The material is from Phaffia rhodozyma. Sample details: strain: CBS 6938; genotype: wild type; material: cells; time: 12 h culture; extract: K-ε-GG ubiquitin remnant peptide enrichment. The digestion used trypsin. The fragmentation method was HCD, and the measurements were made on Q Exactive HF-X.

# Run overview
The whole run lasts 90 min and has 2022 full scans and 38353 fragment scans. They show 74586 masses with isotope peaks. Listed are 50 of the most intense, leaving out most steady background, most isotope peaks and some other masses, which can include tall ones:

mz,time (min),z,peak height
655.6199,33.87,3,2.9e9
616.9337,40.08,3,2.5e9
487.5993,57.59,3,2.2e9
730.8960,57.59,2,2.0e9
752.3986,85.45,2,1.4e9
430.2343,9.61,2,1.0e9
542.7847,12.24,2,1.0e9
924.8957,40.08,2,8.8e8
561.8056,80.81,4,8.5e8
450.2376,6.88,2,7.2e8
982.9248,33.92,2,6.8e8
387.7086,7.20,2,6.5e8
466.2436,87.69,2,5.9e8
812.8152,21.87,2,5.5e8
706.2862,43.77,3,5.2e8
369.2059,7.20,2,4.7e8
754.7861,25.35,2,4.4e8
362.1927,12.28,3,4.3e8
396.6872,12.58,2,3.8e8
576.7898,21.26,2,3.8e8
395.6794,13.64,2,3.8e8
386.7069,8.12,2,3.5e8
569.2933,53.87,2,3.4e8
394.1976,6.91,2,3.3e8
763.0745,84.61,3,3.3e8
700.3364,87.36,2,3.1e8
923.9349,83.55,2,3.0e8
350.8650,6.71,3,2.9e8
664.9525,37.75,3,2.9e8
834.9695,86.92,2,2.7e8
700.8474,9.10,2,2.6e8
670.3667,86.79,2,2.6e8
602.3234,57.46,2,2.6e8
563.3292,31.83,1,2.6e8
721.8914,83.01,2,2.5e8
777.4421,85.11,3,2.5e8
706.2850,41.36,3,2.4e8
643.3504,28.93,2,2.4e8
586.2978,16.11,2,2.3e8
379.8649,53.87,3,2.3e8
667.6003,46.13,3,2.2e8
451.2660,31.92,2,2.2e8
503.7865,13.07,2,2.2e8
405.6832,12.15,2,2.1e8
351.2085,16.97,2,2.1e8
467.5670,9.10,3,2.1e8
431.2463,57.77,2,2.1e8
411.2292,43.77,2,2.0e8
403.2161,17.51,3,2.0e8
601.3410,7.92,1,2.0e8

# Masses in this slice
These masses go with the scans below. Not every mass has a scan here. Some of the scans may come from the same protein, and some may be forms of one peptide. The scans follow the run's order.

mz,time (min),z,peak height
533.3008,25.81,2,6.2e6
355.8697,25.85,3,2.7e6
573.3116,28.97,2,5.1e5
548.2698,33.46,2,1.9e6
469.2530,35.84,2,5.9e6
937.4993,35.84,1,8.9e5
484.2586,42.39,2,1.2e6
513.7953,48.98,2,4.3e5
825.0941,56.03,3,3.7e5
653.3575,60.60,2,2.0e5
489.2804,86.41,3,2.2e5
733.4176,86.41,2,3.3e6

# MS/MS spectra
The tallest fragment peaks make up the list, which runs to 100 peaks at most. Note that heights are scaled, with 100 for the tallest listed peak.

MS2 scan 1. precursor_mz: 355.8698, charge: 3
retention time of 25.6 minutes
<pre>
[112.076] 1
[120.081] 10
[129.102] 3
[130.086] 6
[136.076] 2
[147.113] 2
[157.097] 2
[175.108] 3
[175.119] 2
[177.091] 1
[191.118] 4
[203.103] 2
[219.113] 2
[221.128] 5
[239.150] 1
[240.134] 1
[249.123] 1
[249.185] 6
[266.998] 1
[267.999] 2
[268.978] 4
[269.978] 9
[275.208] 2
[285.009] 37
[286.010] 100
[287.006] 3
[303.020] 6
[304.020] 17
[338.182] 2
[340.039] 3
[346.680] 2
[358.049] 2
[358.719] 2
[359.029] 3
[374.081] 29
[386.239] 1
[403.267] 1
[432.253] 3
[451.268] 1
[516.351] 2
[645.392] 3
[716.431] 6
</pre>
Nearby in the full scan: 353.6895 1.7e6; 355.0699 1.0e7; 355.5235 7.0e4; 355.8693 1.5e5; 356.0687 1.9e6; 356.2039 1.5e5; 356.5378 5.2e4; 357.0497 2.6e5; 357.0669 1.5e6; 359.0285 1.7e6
Call: TTFAEIQKK, high
Ions assigned: 147.113 [y1], 275.208 [y2], 403.267 [y3], 516.351 [y4], 645.392 [y5], 716.431 [y6], 358.719 [y6(2+)], 432.253 [y7(2+)], 203.103 [b2], 129.102 [y1-H2O], 130.086 [y1-NH3], 386.239 [y3-NH3], 175.108 [a2], 120.081 [Imm-F]

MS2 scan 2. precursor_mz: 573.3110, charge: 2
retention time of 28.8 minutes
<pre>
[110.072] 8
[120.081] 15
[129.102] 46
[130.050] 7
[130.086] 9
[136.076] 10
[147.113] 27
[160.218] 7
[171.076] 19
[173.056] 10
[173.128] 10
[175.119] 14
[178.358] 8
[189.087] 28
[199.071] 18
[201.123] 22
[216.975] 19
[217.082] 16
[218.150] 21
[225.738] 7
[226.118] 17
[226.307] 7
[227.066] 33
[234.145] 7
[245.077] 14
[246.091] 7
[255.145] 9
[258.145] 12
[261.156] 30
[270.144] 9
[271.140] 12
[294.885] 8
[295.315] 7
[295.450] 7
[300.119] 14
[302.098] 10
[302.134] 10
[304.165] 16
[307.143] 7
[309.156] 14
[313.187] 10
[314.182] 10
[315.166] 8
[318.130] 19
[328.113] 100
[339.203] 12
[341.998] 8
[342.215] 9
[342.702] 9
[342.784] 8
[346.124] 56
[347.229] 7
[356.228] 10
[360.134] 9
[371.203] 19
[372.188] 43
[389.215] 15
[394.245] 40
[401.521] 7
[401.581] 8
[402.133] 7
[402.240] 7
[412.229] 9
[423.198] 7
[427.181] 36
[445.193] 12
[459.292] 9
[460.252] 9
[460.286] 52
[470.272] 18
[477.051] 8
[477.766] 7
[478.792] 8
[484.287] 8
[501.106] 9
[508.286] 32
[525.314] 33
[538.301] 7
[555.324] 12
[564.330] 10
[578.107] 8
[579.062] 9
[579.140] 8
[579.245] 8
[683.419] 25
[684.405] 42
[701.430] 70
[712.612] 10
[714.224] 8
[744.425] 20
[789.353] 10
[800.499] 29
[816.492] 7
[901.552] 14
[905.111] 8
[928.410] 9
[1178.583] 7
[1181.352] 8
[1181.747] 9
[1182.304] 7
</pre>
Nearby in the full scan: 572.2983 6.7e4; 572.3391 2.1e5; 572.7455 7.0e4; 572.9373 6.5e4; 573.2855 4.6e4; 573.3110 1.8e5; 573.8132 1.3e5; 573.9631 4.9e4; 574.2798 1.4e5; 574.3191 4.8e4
Call: [Acetyl]-SDTVQIK[GG]AK, very high
Ions assigned: 147.113 [y1], 218.150 [y2], 460.286 [y3], 701.430 [y5], 800.499 [y6], 901.552 [y7], 130.050 [b1], 245.077 [b2], 346.124 [b3], 445.193 [b4], 129.102 [y1-H2O], 130.086 [y1-NH3], 201.123 [y2-NH3], 684.405 [y5-NH3], 342.702 [y5-NH3(2+)], 227.066 [b2-H2O], 328.113 [b3-H2O], 427.181 [b4-H2O], 217.082 [a2], 318.130 [a3], 484.287 [internal-QIK[GG]], 555.324 [internal-QIK[GG]A]

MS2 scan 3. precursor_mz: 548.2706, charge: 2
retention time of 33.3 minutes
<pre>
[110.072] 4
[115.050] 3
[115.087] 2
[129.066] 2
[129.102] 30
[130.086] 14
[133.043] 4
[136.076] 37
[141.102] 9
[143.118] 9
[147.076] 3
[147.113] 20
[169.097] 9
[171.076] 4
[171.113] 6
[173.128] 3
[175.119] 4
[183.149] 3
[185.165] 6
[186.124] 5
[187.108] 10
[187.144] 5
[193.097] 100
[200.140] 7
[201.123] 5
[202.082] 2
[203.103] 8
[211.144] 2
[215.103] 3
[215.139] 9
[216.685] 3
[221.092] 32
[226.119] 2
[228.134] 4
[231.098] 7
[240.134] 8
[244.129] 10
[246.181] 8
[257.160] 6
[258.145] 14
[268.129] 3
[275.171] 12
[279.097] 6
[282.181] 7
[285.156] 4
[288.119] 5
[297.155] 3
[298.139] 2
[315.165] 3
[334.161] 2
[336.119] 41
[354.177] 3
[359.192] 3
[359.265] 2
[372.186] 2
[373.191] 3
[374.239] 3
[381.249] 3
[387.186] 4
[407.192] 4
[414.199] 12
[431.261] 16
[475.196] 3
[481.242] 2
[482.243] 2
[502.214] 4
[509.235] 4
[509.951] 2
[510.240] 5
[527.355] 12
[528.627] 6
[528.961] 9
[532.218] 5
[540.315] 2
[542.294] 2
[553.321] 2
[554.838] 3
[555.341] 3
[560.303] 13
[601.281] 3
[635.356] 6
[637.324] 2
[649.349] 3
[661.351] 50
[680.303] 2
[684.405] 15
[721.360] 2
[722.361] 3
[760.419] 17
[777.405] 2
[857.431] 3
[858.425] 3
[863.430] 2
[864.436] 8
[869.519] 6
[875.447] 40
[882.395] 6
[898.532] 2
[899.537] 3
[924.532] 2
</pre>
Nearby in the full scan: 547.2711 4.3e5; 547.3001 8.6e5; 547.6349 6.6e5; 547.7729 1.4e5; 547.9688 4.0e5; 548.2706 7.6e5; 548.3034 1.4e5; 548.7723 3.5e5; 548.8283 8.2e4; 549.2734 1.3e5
Call: GYDVTEGVQK, very high
Ions assigned: 147.113 [y1], 275.171 [y2], 374.239 [y3], 431.261 [y4], 560.303 [y5], 661.351 [y6], 760.419 [y7], 875.447 [y8], 221.092 [b2], 336.119 [b3], 129.102 [y1-H2O], 130.086 [y1-NH3], 257.160 [y2-H2O], 258.145 [y2-NH3], 542.294 [y5-H2O], 857.431 [y8-H2O], 858.425 [y8-NH3], 193.097 [a2], 173.128 [internal-VT-CO], 187.108 [internal-DV-CO], 200.140 [internal-VQ-CO], 201.123 [internal-VT], 203.103 [internal-TE-CO], 215.103 [internal-DV], 228.134 [internal-VQ], 231.098 [internal-TE], 279.097 [internal-YD], 285.156 [internal-GVQ], 288.119 [internal-TEG], 387.186 [internal-VTEG], 414.199 [internal-EGVQ], 136.076 [Imm-Y]

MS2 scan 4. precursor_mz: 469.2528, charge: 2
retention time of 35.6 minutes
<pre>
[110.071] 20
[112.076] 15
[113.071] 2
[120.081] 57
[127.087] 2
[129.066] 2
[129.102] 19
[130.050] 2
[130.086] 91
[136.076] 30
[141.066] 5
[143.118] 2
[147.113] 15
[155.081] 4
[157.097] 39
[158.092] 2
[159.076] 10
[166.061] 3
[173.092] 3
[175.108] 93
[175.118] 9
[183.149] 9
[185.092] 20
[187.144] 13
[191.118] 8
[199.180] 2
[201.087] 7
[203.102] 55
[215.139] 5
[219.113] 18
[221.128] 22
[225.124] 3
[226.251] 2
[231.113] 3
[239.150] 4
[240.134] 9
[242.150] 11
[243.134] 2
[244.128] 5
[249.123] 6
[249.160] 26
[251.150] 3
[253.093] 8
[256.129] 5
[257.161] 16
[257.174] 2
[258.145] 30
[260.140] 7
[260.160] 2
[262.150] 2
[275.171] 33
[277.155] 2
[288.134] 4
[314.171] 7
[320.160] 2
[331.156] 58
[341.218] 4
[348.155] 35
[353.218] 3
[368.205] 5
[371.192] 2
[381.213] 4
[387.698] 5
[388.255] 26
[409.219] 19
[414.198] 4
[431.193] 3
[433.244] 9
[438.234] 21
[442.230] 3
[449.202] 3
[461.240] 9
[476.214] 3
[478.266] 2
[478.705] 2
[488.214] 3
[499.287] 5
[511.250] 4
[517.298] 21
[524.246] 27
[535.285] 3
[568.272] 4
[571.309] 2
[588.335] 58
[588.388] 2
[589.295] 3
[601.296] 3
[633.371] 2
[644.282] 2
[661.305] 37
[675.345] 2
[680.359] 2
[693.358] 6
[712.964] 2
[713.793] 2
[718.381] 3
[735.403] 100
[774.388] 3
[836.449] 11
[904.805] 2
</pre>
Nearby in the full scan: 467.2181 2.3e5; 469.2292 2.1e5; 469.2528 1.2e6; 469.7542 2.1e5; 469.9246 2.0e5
Against scan 1, this peptide measures about 128.10 Da lighter. The peaks in common include that scan's b2 and y1. Shifted by that mass, divided by the ion's charge: that scan's y3 to 275.171 (y2 here), y4 to 388.255 (y3 here), y5 to 517.298 (y4 here), y6 to 588.335 (y5 here), y7(2+) to 368.205 (y6(2+) here).
Call: TTFAEIQK, very high
Ions assigned: 147.113 [y1], 275.171 [y2], 388.255 [y3], 517.298 [y4], 588.335 [y5], 735.403 [y6], 368.205 [y6(2+)], 836.449 [y7], 203.102 [b2], 129.102 [y1-H2O], 130.086 [y1-NH3], 257.161 [y2-H2O], 258.145 [y2-NH3], 499.287 [y4-H2O], 571.309 [y5-NH3], 718.381 [y6-NH3], 185.092 [b2-H2O], 175.108 [a2], 173.092 [internal-AE-CO], 191.118 [internal-FA-CO], 201.087 [internal-AE], 215.139 [internal-EI-CO], 219.113 [internal-FA], 221.128 [internal-TF-CO], 225.124 [internal-EI-H2O], 231.113 [internal-TF-H2O], 242.150 [internal-IQ], 243.134 [internal-EI], 249.123 [internal-TF], 314.171 [internal-AEI], 320.160 [internal-TFA], 348.155 [internal-FAE], 371.192 [internal-EIQ], 442.230 [internal-AEIQ], 449.202 [internal-TFAE], 461.240 [internal-FAEI], 120.081 [Imm-F]

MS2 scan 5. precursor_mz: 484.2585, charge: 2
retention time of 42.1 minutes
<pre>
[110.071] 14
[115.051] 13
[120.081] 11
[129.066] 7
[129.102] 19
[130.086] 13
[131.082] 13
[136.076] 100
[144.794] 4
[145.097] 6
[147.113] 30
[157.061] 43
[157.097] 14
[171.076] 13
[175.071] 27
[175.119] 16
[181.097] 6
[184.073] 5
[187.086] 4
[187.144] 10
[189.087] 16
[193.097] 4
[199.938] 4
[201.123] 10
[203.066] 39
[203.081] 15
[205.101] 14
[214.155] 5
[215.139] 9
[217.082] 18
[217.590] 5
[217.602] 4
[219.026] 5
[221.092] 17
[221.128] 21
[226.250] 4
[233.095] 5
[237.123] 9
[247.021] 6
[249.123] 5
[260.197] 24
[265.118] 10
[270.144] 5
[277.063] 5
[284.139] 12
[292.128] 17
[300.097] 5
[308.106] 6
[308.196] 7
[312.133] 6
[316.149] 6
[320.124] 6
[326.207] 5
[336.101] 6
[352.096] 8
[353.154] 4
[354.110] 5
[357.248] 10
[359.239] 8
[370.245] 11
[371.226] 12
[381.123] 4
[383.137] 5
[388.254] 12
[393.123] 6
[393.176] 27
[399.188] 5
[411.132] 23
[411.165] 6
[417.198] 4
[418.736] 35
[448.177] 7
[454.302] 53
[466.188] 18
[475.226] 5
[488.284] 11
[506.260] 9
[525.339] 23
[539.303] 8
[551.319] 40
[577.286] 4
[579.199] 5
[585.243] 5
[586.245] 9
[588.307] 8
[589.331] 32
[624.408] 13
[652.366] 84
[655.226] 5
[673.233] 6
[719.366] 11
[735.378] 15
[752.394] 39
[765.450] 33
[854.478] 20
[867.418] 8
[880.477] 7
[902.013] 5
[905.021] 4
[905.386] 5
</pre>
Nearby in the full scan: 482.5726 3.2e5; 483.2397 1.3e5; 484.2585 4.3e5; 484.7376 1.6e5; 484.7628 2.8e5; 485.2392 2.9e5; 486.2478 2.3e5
Call: SDITYQLK, very high
Ions assigned: 147.113 [y1], 260.197 [y2], 388.254 [y3], 551.319 [y4], 652.366 [y5], 765.450 [y6], 880.477 [y7], 203.066 [b2], 316.149 [b3], 417.198 [b4], 129.102 [y1-H2O], 130.086 [y1-NH3], 370.245 [y3-H2O], 371.226 [y3-NH3], 399.188 [b4-H2O], 175.071 [a2], 393.176 [internal-TYQ], 506.260 [internal-ITYQ], 136.076 [Imm-Y]
Looks chimeric with: TDYTEALR, charge 2, m/z 484.74; its peaks: 175.119 [y1], 217.082 [b2], 359.239 [y3], 488.284 [y4], 589.331 [y5], 752.394 [y6], 867.418 [y7]

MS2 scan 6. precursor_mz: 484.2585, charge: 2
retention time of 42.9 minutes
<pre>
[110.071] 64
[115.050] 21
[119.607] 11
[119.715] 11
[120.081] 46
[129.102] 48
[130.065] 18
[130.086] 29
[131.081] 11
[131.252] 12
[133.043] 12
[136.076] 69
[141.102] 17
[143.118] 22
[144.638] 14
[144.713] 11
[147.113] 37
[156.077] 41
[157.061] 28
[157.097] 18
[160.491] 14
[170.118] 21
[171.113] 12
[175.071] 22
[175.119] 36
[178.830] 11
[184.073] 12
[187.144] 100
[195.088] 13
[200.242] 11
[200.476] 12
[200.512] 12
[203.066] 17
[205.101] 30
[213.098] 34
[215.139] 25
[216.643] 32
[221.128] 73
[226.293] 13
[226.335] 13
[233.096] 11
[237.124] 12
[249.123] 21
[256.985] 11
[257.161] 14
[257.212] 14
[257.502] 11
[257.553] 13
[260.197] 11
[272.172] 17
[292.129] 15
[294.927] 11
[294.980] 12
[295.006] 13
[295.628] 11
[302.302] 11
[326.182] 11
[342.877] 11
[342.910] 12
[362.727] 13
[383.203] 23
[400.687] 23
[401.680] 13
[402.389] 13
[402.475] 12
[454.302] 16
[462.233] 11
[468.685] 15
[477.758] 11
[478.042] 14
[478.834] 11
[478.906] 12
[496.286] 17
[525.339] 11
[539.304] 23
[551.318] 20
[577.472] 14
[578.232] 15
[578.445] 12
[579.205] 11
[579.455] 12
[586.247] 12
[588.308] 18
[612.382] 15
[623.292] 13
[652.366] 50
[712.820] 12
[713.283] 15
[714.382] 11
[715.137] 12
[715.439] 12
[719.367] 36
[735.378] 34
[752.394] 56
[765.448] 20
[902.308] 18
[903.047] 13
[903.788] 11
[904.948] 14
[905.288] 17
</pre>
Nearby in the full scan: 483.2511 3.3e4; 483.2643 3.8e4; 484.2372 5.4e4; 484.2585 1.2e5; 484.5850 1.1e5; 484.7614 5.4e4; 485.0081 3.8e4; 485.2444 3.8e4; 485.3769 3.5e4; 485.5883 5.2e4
The same precursor as scan 5. Recurring here: scan 5's b2, y1, y2, y4, y5 and y6.
Call: SDITYQLK, high
Ions assigned: 147.113 [y1], 260.197 [y2], 551.318 [y4], 652.366 [y5], 765.448 [y6], 203.066 [b2], 129.102 [y1-H2O], 130.086 [y1-NH3], 175.071 [a2], 136.076 [Imm-Y]

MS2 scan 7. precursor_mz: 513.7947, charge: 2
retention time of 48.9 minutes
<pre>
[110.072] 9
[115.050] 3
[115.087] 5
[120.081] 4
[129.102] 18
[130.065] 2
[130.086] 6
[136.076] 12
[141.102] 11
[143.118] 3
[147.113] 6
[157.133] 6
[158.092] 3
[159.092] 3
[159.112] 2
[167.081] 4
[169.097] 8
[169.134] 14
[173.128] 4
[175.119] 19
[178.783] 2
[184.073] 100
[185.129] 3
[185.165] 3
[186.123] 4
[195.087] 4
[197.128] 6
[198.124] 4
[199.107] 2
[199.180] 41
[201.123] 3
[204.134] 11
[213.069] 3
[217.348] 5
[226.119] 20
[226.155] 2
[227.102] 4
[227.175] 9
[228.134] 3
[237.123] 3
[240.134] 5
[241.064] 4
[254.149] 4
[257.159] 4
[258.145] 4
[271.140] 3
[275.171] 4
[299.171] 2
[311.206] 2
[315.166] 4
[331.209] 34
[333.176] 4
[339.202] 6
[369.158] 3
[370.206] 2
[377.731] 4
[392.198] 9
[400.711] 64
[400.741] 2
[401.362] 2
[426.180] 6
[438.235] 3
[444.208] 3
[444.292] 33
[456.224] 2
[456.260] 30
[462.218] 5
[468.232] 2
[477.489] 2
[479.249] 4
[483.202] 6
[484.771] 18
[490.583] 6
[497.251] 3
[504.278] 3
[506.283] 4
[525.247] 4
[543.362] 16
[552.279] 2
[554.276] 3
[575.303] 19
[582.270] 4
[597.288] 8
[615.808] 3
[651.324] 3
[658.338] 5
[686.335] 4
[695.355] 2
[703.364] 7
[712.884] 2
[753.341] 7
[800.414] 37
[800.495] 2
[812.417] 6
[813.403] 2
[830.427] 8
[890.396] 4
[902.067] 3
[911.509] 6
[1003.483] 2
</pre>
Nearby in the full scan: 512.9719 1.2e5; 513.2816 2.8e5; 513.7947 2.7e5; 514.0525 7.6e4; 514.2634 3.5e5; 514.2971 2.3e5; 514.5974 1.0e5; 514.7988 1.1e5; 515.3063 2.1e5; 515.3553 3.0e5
Call: LIPQIEEGK, very high
Ions assigned: 147.113 [y1], 204.134 [y2], 333.176 [y3], 462.218 [y4], 575.303 [y5], 703.364 [y6], 800.414 [y7], 400.711 [y7(2+)], 227.175 [b2], 129.102 [y1-H2O], 130.086 [y1-NH3], 186.123 [y2-H2O], 315.166 [y3-H2O], 444.208 [y4-H2O], 686.335 [y6-NH3], 392.198 [y7-NH3(2+)], 199.180 [a2], 339.202 [internal-IPQ], 597.288 [internal-PQIEE]

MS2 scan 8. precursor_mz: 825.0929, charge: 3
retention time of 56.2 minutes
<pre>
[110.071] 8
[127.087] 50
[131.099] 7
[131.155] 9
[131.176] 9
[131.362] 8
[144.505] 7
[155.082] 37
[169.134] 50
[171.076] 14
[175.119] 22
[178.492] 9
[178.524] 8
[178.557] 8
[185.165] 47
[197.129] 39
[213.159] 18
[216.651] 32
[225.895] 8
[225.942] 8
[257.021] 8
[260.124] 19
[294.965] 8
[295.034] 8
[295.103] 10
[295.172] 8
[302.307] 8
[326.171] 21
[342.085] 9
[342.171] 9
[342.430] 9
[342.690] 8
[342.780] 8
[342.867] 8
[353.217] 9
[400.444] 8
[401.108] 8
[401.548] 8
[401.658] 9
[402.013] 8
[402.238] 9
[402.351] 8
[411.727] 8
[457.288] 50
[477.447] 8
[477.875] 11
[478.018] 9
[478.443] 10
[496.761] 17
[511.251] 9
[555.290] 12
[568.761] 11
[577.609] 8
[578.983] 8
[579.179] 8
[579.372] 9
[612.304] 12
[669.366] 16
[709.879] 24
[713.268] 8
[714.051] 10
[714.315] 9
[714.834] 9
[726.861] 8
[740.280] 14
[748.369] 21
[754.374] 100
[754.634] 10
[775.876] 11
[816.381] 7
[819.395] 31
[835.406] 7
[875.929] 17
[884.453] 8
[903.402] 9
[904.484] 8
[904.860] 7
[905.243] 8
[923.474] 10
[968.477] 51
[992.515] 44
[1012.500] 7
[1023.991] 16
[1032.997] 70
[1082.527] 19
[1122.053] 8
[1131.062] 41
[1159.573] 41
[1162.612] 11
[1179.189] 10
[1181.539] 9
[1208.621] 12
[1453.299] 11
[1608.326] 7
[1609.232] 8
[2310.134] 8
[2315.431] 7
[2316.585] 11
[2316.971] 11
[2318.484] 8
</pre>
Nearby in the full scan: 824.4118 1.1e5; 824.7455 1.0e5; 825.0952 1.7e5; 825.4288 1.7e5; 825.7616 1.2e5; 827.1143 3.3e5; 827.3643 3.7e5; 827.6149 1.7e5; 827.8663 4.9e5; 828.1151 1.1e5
Call: VLPVEGQLSC[Carbamidomethyl]QHLQNTPDGPKR, very high
Ions assigned: 175.119 [y1], 457.288 [y4], 669.366 [y6], 884.453 [y8], 1012.500 [y9], 775.876 [y13(2+)], 819.395 [y14(2+)], 875.929 [y15(2+)], 968.477 [y17(2+)], 1032.997 [y18(2+)], 1082.527 [y19(2+)], 1131.062 [y20(2+)], 754.374 [y20(3+)], 213.159 [b2], 555.290 [y5-NH3], 1023.991 [y18-H2O(2+)], 1122.053 [y20-H2O(2+)], 185.165 [a2], 326.171 [internal-PVE], 511.251 [internal-PVEGQ], 110.071 [Imm-H]

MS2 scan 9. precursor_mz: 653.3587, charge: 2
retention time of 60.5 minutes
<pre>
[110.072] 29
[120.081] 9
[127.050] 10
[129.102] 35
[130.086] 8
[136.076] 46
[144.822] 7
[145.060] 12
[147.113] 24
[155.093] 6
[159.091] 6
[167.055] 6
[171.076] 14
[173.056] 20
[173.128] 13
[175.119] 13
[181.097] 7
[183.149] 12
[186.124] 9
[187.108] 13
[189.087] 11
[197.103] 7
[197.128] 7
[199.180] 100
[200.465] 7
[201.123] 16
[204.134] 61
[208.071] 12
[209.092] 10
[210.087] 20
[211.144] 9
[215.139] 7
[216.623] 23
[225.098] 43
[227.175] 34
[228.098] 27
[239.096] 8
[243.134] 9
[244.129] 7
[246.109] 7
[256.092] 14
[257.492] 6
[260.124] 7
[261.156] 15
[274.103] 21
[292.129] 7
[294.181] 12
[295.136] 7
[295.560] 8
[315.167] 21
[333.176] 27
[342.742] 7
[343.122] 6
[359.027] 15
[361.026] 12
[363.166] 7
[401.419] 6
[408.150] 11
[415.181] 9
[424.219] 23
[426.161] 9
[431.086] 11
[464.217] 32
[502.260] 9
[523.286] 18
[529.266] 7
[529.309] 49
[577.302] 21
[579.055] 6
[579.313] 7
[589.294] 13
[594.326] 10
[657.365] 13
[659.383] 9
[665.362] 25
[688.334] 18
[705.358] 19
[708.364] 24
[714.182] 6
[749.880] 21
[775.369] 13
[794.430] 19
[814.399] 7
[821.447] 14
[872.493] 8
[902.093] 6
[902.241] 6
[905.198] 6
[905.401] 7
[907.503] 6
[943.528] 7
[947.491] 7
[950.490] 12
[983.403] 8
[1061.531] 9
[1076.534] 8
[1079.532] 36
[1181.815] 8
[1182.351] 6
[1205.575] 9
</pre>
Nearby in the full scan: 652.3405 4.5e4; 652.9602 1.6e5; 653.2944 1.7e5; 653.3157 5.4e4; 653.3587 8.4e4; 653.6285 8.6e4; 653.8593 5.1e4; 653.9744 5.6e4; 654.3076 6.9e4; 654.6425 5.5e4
Call: LIEEGVAAVYNK, very high
Ions assigned: 147.113 [y1], 261.156 [y2], 424.219 [y3], 523.286 [y4], 594.326 [y5], 665.362 [y6], 821.447 [y8], 950.490 [y9], 1079.532 [y10], 227.175 [b2], 129.102 [y1-H2O], 130.086 [y1-NH3], 244.129 [y2-NH3], 577.302 [y5-NH3], 1061.531 [y10-H2O], 199.180 [a2], 415.181 [internal-EEGV], 136.076 [Imm-Y]

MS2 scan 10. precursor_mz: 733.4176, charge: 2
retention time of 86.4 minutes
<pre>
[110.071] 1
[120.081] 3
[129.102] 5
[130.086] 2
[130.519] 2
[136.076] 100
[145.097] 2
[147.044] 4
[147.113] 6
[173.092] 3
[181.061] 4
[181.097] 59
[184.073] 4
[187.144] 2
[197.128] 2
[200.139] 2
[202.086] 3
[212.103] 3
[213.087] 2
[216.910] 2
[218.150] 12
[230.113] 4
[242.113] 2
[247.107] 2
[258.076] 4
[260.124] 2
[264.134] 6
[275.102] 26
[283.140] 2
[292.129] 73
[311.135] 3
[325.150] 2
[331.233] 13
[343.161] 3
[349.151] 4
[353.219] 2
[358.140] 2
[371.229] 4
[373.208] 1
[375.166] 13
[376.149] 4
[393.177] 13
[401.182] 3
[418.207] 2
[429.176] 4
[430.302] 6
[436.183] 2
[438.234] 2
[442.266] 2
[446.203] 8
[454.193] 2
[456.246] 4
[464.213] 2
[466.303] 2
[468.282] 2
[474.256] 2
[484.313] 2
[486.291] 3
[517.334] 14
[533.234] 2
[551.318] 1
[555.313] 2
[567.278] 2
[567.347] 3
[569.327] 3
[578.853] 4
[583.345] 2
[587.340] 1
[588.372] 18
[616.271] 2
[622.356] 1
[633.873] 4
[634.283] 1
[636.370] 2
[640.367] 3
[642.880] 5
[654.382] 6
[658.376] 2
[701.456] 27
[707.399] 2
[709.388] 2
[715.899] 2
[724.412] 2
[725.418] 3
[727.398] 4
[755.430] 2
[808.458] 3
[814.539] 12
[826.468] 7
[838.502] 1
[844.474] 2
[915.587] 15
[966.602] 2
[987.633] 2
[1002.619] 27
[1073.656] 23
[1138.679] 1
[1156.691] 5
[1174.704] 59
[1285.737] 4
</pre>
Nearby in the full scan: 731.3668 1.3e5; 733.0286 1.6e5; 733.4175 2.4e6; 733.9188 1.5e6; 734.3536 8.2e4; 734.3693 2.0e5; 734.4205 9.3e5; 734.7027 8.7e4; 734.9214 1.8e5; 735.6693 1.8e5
Call: YQTASTILASVIAK, very high
Ions assigned: 147.113 [y1], 218.150 [y2], 331.233 [y3], 430.302 [y4], 517.334 [y5], 588.372 [y6], 701.456 [y7], 814.539 [y8], 915.587 [y9], 1002.619 [y10], 1073.656 [y11], 1174.704 [y12], 292.129 [b2], 393.177 [b3], 464.213 [b4], 129.102 [y1-H2O], 130.086 [y1-NH3], 200.139 [y2-H2O], 1156.691 [y12-H2O], 578.853 [y12-H2O(2+)], 1285.737 [y13-NH3], 642.880 [y13-H2O(2+)], 275.102 [b2-NH3], 375.166 [b3-H2O], 376.149 [b3-NH3], 446.203 [b4-H2O], 533.234 [b5-H2O], 634.283 [b6-H2O], 264.134 [a2], 724.412 [precursor-H2O(2+)], 145.097 [internal-TA-CO], 173.092 [internal-TA], 212.103 [internal-QT-H2O], 230.113 [internal-QT], 242.113 [internal-TAS-H2O], 260.124 [internal-TAS], 371.229 [internal-LASV], 373.208 [internal-ASTI], 136.076 [Imm-Y]

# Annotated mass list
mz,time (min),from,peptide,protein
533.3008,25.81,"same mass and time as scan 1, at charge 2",TTFAEIQKK,Metallopeptidase (A0A0F7SSB4)
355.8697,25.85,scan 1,TTFAEIQKK,Metallopeptidase (A0A0F7SSB4)
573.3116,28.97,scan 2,[Acetyl]-SDTVQIK[GG]AK,Metallopeptidase (A0A0F7SSB4)
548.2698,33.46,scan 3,GYDVTEGVQK,Metallopeptidase (A0A0F7SSB4)
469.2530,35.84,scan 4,TTFAEIQK,Metallopeptidase (A0A0F7SSB4)
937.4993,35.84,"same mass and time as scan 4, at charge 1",TTFAEIQK,Metallopeptidase (A0A0F7SSB4)
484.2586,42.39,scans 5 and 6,SDITYQLK,Metallopeptidase (A0A0F7SSB4)
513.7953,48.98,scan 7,LIPQIEEGK,Metallopeptidase (A0A0F7SSB4)
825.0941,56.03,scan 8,VLPVEGQLSC[Carbamidomethyl]QHLQNTPDGPKR,Metallopeptidase (A0A0F7SSB4)
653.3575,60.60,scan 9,LIEEGVAAVYNK,Metallopeptidase (A0A0F7SSB4)
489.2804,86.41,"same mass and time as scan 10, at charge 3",YQTASTILASVIAK,Metallopeptidase (A0A0F7SSB4)
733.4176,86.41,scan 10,YQTASTILASVIAK,Metallopeptidase (A0A0F7SSB4)

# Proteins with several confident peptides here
- Scans 1, 2, 3, 4, 5, 6, 7, 8, 9 and 10: 9 peptides of Metallopeptidase (A0A0F7SSB4, Phaffia rhodozyma). These scans cover residues 2-10, 31-53, 65-76, 175-184, 191-212, 263-270 and 276-284 of its 398 residues.